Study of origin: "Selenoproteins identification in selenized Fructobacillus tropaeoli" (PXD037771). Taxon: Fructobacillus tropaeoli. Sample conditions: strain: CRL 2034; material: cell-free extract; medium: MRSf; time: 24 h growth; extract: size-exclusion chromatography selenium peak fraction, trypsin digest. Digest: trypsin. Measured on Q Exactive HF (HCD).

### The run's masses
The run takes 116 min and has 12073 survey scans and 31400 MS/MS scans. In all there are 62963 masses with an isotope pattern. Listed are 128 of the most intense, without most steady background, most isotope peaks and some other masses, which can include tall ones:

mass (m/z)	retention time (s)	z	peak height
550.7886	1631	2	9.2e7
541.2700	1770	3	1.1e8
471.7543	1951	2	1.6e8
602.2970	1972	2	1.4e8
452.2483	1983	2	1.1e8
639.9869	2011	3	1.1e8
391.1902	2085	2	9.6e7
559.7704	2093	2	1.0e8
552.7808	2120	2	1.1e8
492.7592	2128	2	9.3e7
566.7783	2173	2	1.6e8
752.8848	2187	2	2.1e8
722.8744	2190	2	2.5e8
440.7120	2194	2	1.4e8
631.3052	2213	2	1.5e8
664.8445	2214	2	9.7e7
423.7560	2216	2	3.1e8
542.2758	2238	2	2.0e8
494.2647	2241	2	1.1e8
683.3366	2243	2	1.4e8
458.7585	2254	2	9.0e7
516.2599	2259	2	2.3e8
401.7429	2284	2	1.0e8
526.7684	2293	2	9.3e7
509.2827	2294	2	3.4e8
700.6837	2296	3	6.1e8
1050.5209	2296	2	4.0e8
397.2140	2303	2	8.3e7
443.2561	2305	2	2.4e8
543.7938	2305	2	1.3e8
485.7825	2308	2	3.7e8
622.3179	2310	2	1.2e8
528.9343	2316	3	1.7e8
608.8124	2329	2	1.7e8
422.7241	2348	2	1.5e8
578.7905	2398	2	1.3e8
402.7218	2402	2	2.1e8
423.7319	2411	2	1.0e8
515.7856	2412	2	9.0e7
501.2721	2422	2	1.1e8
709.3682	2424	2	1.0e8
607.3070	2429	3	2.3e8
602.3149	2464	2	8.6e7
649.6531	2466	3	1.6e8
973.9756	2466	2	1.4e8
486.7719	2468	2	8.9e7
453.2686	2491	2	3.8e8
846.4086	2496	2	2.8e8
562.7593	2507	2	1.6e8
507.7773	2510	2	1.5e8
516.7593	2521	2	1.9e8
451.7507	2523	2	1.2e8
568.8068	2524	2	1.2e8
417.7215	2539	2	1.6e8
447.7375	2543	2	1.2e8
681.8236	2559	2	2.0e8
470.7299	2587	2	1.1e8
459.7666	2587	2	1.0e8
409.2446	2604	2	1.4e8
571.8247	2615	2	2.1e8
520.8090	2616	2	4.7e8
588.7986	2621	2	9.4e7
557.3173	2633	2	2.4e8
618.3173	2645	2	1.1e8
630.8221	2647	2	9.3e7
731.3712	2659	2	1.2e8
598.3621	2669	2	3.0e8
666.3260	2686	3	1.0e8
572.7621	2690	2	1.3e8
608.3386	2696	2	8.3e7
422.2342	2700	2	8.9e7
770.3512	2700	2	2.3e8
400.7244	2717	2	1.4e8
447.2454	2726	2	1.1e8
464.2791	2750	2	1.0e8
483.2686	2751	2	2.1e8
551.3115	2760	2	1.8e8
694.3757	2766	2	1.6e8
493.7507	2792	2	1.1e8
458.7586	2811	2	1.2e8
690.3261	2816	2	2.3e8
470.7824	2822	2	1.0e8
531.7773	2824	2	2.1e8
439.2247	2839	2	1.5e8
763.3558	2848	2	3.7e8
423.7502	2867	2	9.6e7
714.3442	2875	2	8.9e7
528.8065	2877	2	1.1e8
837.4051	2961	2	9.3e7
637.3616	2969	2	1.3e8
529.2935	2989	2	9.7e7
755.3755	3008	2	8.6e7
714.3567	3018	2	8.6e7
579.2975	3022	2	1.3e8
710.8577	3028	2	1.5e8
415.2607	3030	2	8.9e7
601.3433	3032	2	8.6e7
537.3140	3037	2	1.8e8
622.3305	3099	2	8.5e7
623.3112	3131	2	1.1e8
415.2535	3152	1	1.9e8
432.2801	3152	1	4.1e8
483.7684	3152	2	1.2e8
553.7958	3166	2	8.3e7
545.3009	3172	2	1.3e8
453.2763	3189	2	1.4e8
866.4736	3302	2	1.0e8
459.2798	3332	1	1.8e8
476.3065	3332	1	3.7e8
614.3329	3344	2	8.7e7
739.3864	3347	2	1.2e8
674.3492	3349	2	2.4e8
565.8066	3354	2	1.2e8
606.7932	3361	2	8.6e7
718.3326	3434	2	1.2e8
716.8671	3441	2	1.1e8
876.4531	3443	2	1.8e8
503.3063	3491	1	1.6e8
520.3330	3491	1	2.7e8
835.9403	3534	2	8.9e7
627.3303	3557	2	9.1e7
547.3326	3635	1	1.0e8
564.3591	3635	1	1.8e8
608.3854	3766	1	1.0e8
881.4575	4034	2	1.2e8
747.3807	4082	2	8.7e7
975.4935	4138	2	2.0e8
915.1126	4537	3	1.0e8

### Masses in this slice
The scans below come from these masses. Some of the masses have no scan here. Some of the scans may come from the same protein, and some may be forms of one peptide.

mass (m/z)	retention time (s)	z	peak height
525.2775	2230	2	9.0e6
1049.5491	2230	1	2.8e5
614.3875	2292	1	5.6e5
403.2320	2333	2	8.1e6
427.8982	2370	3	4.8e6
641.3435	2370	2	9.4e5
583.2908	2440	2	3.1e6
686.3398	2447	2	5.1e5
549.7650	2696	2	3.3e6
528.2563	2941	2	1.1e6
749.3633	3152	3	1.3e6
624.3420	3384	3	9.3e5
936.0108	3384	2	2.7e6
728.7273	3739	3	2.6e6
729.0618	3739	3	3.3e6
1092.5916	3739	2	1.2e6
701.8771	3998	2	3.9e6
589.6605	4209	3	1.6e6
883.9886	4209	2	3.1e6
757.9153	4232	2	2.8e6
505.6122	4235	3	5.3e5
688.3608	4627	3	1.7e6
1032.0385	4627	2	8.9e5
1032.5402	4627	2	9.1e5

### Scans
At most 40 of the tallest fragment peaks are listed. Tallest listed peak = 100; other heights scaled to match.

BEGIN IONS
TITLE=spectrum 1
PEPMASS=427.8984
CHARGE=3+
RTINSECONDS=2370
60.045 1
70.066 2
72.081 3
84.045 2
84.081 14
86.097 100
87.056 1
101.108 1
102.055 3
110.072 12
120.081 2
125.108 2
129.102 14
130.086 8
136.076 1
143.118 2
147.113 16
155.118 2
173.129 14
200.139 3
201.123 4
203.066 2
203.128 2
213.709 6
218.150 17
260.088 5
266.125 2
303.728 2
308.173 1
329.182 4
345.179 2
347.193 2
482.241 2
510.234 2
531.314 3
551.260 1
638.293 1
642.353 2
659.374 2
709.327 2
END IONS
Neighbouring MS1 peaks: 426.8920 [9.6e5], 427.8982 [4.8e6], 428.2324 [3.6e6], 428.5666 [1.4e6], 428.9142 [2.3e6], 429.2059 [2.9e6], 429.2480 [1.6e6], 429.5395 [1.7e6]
Explained peaks: y1 +K = 147.113; y2 +A = 218.150; y3 +E = 347.193; y5 +AI = 531.314; y6 +Q = 659.374; b2 +LS = 201.123; y1-18 = 129.102; y1-17 = 130.086; y2-18 = 200.139; y3-18 = 329.182; a2 = 173.129; int(SD) = 203.066; int(SDG) = 260.088; int(HQ) = 266.125; int(GLH) = 308.173; imm(S) = 60.045; imm(E-18) = 84.045; imm(K-17) = 84.081; imm(L/I) = 86.097; imm(K) = 101.108; imm(E) = 102.055; imm(H) = 110.072
Interpretation: LSDGLHQAIEAK - secure
From: Protein translocase subunit SecA (secA, A0ABM9MYS3)

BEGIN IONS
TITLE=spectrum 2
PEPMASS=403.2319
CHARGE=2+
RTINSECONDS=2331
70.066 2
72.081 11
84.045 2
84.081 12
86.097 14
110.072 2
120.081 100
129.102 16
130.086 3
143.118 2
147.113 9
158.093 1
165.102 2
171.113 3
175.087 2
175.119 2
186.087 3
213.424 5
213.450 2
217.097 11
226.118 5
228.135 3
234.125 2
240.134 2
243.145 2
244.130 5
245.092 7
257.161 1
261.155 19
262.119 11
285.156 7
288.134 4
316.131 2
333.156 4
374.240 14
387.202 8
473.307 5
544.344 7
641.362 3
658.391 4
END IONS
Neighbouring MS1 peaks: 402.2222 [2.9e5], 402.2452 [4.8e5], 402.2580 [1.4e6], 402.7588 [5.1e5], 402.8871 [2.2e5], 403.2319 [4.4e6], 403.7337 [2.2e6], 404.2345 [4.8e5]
Explained peaks: y1 +K = 147.113; y2 +N = 261.155; y3 +I = 374.240; y4 +V = 473.307; y5 +A = 544.344; y6 +N = 658.391; b2 +FN = 262.119; b3 +A = 333.156; y1-18 = 129.102; y1-17 = 130.086; y2-18 = 243.145; y2-17 = 244.130; y6-17 = 641.362; b2-17 = 245.092; b3-17 = 316.131; a2 = 234.125; int(AV-28) = 143.118; int(NA-28) = 158.093; int(AV) = 171.113; int(NA) = 186.087; int(IN) = 228.135; int(NAV) = 285.156; imm(V) = 72.081; imm(K-17) = 84.081; imm(L/I) = 86.097; imm(F) = 120.081
Interpretation: FNAVINK - secure
From: Protein translocase subunit SecA (secA, A0ABM9MYS3)

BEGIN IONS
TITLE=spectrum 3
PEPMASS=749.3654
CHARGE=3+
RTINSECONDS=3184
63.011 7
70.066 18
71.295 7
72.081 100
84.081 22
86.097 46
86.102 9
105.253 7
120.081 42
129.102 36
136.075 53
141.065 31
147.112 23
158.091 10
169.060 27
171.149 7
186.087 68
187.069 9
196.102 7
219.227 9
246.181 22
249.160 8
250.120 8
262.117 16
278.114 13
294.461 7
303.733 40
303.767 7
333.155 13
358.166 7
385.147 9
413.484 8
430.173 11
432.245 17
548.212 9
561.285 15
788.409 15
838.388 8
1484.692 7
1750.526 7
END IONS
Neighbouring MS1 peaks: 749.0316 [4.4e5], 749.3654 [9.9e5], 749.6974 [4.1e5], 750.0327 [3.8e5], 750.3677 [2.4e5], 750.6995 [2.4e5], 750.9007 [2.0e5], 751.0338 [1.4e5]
Explained peaks: y1 +K = 147.112; y2 +V = 246.181; y4 +GE = 432.245; y5 +E = 561.285; y7 +VQ = 788.409; b2 +AN = 186.087; b3 +F = 333.155; y1-18 = 129.102; b2-17 = 169.060; b4-17 = 430.173; a2 = 158.091; int(EG) = 187.069; int(NY-28) = 250.120; int(NF) = 262.117; int(NY) = 278.114; imm(V) = 72.081; imm(K-17) = 84.081; imm(L/I) = 86.097; imm(F) = 120.081; imm(Y) = 136.075
Interpretation: ANFNYLNDKDYVVQEGEVK selected as M+1 - probable
From: Protein translocase subunit SecA (secA, A0ABM9MYS3)

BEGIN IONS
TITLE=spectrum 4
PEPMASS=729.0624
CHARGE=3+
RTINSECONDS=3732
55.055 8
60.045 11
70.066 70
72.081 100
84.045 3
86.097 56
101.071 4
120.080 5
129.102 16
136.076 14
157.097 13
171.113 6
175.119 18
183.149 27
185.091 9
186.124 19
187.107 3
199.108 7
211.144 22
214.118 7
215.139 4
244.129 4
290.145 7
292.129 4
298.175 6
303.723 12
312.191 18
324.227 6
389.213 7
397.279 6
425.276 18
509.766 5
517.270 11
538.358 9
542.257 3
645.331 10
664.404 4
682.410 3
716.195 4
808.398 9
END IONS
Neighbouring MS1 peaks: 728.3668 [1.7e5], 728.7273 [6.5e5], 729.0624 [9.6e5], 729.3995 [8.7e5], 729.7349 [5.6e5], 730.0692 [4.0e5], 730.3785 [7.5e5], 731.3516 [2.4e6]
Explained peaks: y1 +R = 175.119; y2 +D = 290.145; y3 +V = 389.213; y4 +Q = 517.270; y5 +Q = 645.331; y6 +Y = 808.398; y8^2 +PL = 509.766; b2 +TP = 199.108; b3 +L = 312.191; b4 +I = 425.276; b5 +I = 538.358; b7 +SG = 682.410; b7-18 = 664.404; a2 = 171.113; a4 = 397.279; int(GV-28) = 129.102; int(GV) = 157.097; int(PL-28) = 183.149; int(SP) = 185.091; int(VS) = 187.107; int(PL) = 211.144; int(SGV) = 244.129; int(YQ) = 292.129; int(SPL) = 298.175; int(PLI) = 324.227; imm(S) = 60.045; imm(P) = 70.066; imm(V) = 72.081; imm(Q-17) = 84.045; imm(L/I) = 86.097; imm(Q) = 101.071; imm(Y) = 136.076
Interpretation: TPLIISGPGSGVSPLYQQVDR selected as M+1 - secure
From: Protein translocase subunit SecA (secA, A0ABM9MYS3)

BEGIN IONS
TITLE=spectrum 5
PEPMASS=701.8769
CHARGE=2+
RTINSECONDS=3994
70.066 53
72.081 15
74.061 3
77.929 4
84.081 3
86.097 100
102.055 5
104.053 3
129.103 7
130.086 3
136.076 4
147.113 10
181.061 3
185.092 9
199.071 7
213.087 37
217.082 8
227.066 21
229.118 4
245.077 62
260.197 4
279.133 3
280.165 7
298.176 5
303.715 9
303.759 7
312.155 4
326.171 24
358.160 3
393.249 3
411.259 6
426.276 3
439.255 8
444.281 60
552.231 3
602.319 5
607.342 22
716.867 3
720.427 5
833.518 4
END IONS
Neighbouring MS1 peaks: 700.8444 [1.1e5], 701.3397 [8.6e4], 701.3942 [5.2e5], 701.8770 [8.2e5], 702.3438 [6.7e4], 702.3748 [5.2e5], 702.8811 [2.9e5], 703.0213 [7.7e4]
Explained peaks: y1 +K = 147.113; y2 +L = 260.197; y4 +PS = 444.281; y5 +Y = 607.342; y6 +L = 720.427; y7 +L = 833.518; b2 +ED = 245.077; b3 +L = 358.160; y1-18 = 129.103; y1-17 = 130.086; b2-18 = 227.066; b5-18 = 552.231; a1 = 102.055; a2 = 217.082; int(PS) = 185.092; int(PD) = 213.087; int(DL) = 229.118; int(PSL-18) = 280.165; int(PSL) = 298.176; int(DLP) = 326.171; int(LPDL) = 439.255; int(PDLLY) = 602.319; imm(P) = 70.066; imm(K-17) = 84.081; imm(L/I) = 86.097; imm(Y) = 136.076
Interpretation: EDLPDLLYPSLK - secure
From: Protein translocase subunit SecA (secA, A0ABM9MYS3)

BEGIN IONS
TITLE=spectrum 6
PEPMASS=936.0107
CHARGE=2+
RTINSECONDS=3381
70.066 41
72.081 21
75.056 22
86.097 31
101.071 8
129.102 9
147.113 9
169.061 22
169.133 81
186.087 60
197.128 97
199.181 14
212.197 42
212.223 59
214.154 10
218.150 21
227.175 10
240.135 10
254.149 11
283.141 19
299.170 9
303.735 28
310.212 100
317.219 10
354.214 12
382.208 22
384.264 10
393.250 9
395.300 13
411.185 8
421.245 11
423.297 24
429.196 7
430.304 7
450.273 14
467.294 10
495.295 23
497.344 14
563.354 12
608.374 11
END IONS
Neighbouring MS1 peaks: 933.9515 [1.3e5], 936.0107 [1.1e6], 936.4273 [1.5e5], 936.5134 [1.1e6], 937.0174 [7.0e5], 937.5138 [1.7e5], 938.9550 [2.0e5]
Explained peaks: y1 +K = 147.113; y2 +A = 218.150; y3 +V = 317.219; y4 +L = 430.304; b2 +GQ = 186.087; b3 +P = 283.141; b4 +V = 382.208; b5 +L = 495.295; b6 +L = 608.374; y1-18 = 129.102; b2-17 = 169.061; a4 = 354.214; int(PVL) = 310.212; int(PVLL) = 423.297; imm(P) = 70.066; imm(V) = 72.081; imm(L/I) = 86.097; imm(Q) = 101.071
Interpretation: GQPVLLGTGSVESSELVAK - secure
From: Protein translocase subunit SecA (secA, A0ABM9MYS3)

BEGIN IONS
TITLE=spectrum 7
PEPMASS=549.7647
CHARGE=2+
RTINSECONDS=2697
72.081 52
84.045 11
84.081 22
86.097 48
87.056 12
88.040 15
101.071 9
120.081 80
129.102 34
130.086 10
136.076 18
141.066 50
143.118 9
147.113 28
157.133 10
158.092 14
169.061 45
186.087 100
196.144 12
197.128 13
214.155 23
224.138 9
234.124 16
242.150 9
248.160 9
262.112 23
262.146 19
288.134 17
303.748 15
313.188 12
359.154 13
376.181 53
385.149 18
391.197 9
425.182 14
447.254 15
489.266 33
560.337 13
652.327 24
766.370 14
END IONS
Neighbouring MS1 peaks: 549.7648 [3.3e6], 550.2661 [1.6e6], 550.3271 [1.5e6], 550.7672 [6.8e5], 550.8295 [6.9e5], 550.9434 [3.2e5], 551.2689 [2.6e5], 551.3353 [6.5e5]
Explained peaks: y1 +K = 147.113; y3 +ND = 376.181; y4 +L = 489.266; y5 +Y = 652.327; y6 +N = 766.370; b2 +AN = 186.087; y1-18 = 129.102; y1-17 = 130.086; y3-17 = 359.154; b2-17 = 169.061; a2 = 158.092; int(NYL) = 391.197; int(FNY) = 425.182; imm(K-17) = 84.081; imm(L/I) = 86.097; imm(N) = 87.056; imm(D) = 88.040; imm(F) = 120.081; imm(Y) = 136.076
Interpretation: ANFNYLNDK - secure
From: Protein translocase subunit SecA (secA, A0ABM9MYS3)

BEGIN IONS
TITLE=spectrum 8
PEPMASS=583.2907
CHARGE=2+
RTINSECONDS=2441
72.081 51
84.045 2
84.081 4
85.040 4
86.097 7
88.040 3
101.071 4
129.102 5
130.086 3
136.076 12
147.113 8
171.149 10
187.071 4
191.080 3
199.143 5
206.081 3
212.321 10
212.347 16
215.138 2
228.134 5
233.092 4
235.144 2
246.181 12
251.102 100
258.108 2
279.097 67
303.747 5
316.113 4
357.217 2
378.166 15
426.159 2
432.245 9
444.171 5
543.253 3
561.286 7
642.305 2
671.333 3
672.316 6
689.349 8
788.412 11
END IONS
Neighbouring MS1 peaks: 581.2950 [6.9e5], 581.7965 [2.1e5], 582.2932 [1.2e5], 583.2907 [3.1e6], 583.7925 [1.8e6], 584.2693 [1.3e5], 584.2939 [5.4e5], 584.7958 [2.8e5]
Explained peaks: y1 +K = 147.113; y2 +V = 246.181; y4 +GE = 432.245; y5 +E = 561.286; y6 +Q = 689.349; y7 +V = 788.412; b2 +DY = 279.097; b3 +V = 378.166; y1-18 = 129.102; y1-17 = 130.086; y3-18 = 357.217; y6-18 = 671.333; y6-17 = 672.316; a1 = 88.040; a2 = 251.102; int(VV-28) = 171.149; int(EG) = 187.071; int(VV) = 199.143; int(VQ) = 228.134; int(QE) = 258.108; int(EGE) = 316.113; int(QEGE) = 444.171; imm(V) = 72.081; imm(E-18) = 84.045; imm(K-17) = 84.081; imm(Q) = 101.071; imm(Y) = 136.076
Interpretation: DYVVQEGEVK - secure
From: Protein translocase subunit SecA (secA, A0ABM9MYS3)

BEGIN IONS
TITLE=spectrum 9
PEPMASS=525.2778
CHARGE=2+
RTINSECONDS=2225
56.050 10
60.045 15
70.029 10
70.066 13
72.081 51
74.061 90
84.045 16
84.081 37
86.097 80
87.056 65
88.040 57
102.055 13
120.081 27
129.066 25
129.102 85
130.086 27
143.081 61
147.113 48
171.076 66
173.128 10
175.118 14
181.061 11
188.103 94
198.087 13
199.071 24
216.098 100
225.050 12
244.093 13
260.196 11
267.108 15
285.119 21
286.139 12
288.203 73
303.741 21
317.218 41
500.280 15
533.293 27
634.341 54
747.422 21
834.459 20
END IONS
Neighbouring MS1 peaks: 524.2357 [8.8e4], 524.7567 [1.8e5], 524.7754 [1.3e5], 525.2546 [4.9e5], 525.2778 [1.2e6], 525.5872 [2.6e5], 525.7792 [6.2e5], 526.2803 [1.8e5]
Explained peaks: y1 +K = 147.113; y2 +I = 260.196; y3 +G = 317.218; y5 +SE = 533.293; y6 +T = 634.341; y7 +L = 747.422; y8 +S = 834.459; b2 +NT = 216.098; y1-18 = 129.102; y1-17 = 130.086; b2-18 = 198.087; b2-17 = 199.071; b3-18 = 285.119; a1 = 87.056; a2 = 188.103; imm(S) = 60.045; imm(T) = 74.061; imm(E-18) = 84.045; imm(K-17) = 84.081; imm(L/I) = 86.097; imm(E) = 102.055
Interpretation: NTSLTSEGIK - secure
From: Protein translocase subunit SecA (secA, A0ABM9MYS3)

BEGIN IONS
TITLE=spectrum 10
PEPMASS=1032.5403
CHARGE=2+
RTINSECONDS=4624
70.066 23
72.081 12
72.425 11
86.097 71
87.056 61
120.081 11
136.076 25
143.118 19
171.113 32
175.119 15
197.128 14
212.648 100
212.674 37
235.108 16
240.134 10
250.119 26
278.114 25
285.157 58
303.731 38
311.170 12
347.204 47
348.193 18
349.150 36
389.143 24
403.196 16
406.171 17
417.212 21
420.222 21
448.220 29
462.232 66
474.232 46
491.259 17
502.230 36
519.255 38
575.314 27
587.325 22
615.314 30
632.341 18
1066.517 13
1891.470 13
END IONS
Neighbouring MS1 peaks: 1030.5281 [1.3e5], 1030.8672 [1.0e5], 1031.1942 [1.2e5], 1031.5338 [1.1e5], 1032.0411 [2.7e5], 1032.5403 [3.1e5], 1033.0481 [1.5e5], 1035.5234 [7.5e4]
Explained peaks: y1 +R = 175.119; y3 +TA = 347.204; y4 +D = 462.232; y5 +I = 575.314; b2 +GL = 171.113; b3 +N = 285.157; b4 +Y = 448.220; b5 +A = 519.255; b6 +L = 632.341; b5-17 = 502.230; b6-17 = 615.314; a2 = 143.118; a4 = 420.222; a5 = 491.259; int(YA) = 235.108; int(NY-28) = 250.119; int(NY) = 278.114; int(YAL) = 348.193; int(NYA) = 349.150; imm(L/I) = 86.097; imm(N) = 87.056; imm(Y) = 136.076
Interpretation: GLNYALIDEADSILIDTAR selected as M+1 - secure
From: Protein translocase subunit SecA (secA, A0ABM9MYS3)

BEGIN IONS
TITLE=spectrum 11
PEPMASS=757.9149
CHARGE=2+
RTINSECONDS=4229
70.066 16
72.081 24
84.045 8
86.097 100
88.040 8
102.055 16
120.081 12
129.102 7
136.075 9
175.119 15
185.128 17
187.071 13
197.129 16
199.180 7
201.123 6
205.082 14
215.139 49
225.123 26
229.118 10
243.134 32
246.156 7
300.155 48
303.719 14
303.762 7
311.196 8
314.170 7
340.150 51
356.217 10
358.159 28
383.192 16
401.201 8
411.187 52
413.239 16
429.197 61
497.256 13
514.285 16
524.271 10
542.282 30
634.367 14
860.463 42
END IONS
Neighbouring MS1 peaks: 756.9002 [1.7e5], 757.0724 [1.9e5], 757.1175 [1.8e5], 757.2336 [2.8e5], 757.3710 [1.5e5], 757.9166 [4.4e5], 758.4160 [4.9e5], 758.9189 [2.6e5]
Explained peaks: y1 +R = 175.119; y2 +A = 246.156; y6 = 634.367; y8 +PE = 860.463; b2 +EL = 243.134; b3 +D = 358.159; b4 +A = 429.197; b5 +L = 542.282; b2-18 = 225.123; b3-18 = 340.150; b4-18 = 411.187; b5-18 = 524.271; a1 = 102.055; a2 = 215.139; a4 = 401.201; a5 = 514.285; int(AL) = 185.128; int(DA) = 187.071; int(LD-28) = 201.123; int(LD) = 229.118; int(LDA) = 300.155; int(LDAL) = 413.239; imm(P) = 70.066; imm(V) = 72.081; imm(E-18) = 84.045; imm(L/I) = 86.097; imm(D) = 88.040; imm(F) = 120.081
Interpretation: ELDALLPEAFAVAR - secure
From: Protein translocase subunit SecA (secA, A0ABM9MYS3)

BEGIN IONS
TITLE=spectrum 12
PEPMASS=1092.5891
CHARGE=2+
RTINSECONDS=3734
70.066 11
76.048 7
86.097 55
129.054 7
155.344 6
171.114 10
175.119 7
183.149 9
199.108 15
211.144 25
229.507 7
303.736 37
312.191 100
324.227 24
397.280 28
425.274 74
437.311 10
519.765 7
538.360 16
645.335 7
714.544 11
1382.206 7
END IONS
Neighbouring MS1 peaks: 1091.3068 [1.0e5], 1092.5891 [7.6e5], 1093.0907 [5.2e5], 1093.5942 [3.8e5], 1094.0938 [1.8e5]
Explained peaks: y1 +R = 175.119; y5 = 645.335; b2 +TP = 199.108; b3 +L = 312.191; b4 +I = 425.274; b5 +I = 538.360; a2 = 171.114; a4 = 397.280; int(PL-28) = 183.149; int(PL) = 211.144; int(PLI) = 324.227; int(PLII) = 437.311; imm(P) = 70.066; imm(L/I) = 86.097
Interpretation: TPLIISGPGSGVSPLYQQVDR - probable
From: Protein translocase subunit SecA (secA, A0ABM9MYS3)

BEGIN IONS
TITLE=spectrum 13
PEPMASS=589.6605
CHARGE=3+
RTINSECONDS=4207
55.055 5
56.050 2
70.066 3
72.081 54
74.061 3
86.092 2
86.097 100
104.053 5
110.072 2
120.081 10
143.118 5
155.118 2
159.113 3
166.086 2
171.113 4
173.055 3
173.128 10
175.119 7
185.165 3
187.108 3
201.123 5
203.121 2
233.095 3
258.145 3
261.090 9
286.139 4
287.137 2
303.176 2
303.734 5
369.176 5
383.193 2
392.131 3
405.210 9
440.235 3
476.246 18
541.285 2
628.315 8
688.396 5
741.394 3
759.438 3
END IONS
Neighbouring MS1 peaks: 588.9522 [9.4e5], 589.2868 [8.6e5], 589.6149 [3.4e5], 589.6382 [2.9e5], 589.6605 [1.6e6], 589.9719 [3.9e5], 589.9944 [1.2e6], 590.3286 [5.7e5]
Explained peaks: y1 +R = 175.119; y3 +TE = 405.210; y4 +A = 476.246; y6 +VI = 688.396; y7 +A = 759.438; b2 +LG = 171.113; y2-17 = 287.137; y15-18^2 = 741.394; a2 = 143.118; int(PGID) = 383.193; imm(P) = 70.066; imm(V) = 72.081; imm(T) = 74.061; imm(L/I) = 86.097
Interpretation: LGPGIDDLGGLAVIATER - probable
From: Protein translocase subunit SecA (secA, A0ABM9MYS3)
Probably co-isolated: DGLTVMEMFISTHGAR, charge 3, m/z 588.95; its peaks: b2 = 173.055; b3 = 286.139; y3 = 303.176; y4 = 440.235; y5 = 541.285; y6 = 628.315

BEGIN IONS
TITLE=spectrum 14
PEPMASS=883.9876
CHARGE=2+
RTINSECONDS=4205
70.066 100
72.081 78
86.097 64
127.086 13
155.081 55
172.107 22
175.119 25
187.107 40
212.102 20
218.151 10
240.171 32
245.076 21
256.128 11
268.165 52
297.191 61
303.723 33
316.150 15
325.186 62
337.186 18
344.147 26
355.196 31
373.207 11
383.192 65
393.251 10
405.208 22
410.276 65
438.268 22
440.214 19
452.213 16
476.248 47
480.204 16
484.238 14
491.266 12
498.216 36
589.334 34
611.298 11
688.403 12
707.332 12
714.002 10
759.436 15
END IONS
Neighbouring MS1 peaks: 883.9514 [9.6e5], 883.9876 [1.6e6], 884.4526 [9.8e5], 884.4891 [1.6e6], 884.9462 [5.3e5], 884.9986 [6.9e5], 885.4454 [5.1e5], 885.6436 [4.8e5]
The same neutral mass as scan 13, in a different charge state and at about the same time. Recurring here: that scan's y1, y3, y4, y6 and y7.
Explained peaks: y1 +R = 175.119; y3 +TE = 405.208; y4 +A = 476.248; y5 +I = 589.334; y6 +V = 688.403; y7 +A = 759.436; b3 +LGP = 268.165; b4 +G = 325.186; b5 +I = 438.268; a3 = 240.171; a4 = 297.191; a5 = 410.276; int(GP-28) = 127.086; int(GP) = 155.081; int(GPG) = 212.102; int(IDD) = 344.147; int(PGID) = 383.192; int(PGIDD) = 498.216; imm(P) = 70.066; imm(V) = 72.081; imm(L/I) = 86.097
Interpretation: LGPGIDDLGGLAVIATER - secure
From: Protein translocase subunit SecA (secA, A0ABM9MYS3)

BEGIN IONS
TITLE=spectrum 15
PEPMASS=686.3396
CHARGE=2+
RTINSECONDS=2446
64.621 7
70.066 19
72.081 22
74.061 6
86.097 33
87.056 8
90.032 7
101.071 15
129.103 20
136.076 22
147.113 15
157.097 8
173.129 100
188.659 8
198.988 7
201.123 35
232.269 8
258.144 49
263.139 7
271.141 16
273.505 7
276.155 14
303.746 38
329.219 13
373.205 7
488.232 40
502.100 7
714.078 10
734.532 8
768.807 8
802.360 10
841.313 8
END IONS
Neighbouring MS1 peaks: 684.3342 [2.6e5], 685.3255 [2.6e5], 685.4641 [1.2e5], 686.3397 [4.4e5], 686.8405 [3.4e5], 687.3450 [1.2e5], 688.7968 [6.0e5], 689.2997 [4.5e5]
Explained peaks: y1 +K = 147.113; y2 +E = 276.155; y4 +PD = 488.232; y8 = 802.360; b2 +TV = 201.123; b3 +G = 258.144; y1-18 = 129.103; a1 = 74.061; a2 = 173.129; int(VG) = 157.097; int(GVN) = 271.141; imm(P) = 70.066; imm(V) = 72.081; imm(N) = 87.056
Interpretation: TVGVNVGDAAPDEK - probable
From: Protein translocase subunit SecA (secA, A0ABM9MYS3)

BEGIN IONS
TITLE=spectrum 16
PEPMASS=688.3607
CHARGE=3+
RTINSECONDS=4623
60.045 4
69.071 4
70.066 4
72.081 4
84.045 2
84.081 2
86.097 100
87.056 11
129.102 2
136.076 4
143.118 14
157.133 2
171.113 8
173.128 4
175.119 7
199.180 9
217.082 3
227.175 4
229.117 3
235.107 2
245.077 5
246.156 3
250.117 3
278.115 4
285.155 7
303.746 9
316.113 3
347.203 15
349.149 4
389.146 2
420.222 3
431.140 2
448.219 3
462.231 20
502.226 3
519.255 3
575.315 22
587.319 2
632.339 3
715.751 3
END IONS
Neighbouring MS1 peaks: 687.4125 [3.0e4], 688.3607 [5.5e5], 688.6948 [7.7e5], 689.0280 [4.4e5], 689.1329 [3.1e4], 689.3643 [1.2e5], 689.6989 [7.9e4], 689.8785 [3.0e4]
Explained peaks: y1 +R = 175.119; y2 +A = 246.156; y3 +T = 347.203; y4 +D = 462.231; y5 +I = 575.315; b2 +GL = 171.113; b3 +N = 285.155; b4 +Y = 448.219; b5 +A = 519.255; b6 +L = 632.339; b5-17 = 502.226; a2 = 143.118; a4 = 420.222; int(LI-28) = 199.180; int(DT) = 217.082; int(LI) = 227.175; int(ID) = 229.117; int(YA) = 235.107; int(DE) = 245.077; int(NY-28) = 250.117; int(NY) = 278.115; int(DEA) = 316.113; int(NYA) = 349.149; int(DEAD) = 431.140; imm(S) = 60.045; imm(E-18) = 84.045; imm(L/I) = 86.097; imm(N) = 87.056; imm(Y) = 136.076
Interpretation: GLNYALIDEADSILIDTAR - secure
From: Protein translocase subunit SecA (secA, A0ABM9MYS3)

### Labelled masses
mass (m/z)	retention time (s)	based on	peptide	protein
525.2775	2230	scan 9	NTSLTSEGIK	secA
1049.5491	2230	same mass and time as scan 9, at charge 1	NTSLTSEGIK	secA
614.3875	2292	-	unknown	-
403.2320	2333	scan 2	FNAVINK	secA
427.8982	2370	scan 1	LSDGLHQAIEAK	secA
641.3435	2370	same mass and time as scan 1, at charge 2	LSDGLHQAIEAK	secA
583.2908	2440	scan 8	DYVVQEGEVK	secA
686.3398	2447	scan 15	TVGVNVGDAAPDEK	secA
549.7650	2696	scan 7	ANFNYLNDK	secA
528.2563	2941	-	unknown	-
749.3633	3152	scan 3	ANFNYLNDKDYVVQEGEVK selected as M+1	secA
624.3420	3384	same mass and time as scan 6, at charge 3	GQPVLLGTGSVESSELVAK	secA
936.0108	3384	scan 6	GQPVLLGTGSVESSELVAK	secA
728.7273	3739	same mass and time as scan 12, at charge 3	TPLIISGPGSGVSPLYQQVDR	secA
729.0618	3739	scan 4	TPLIISGPGSGVSPLYQQVDR selected as M+1	secA
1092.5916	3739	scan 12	TPLIISGPGSGVSPLYQQVDR	secA
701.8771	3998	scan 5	EDLPDLLYPSLK	secA
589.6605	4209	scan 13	LGPGIDDLGGLAVIATER	secA
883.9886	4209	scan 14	LGPGIDDLGGLAVIATER	secA
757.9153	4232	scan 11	ELDALLPEAFAVAR	secA
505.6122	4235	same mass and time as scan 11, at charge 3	ELDALLPEAFAVAR	secA
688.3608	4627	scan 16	GLNYALIDEADSILIDTAR	secA
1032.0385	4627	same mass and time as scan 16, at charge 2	GLNYALIDEADSILIDTAR	secA
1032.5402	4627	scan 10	GLNYALIDEADSILIDTAR selected as M+1	secA

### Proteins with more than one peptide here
- Scans 1, 2, 3, 4, 5, 6, 7, 8, 9, 10, 11, 12, 13, 14, 15 and 16: 13 peptides of Protein translocase subunit SecA (secA, A0ABM9MYS3). These scans cover residues 86-99, 180-193, 230-269, 288-297, 326-344, 359-370, 431-442, 445-451, 459-477 and 525-542 of its 817 residues.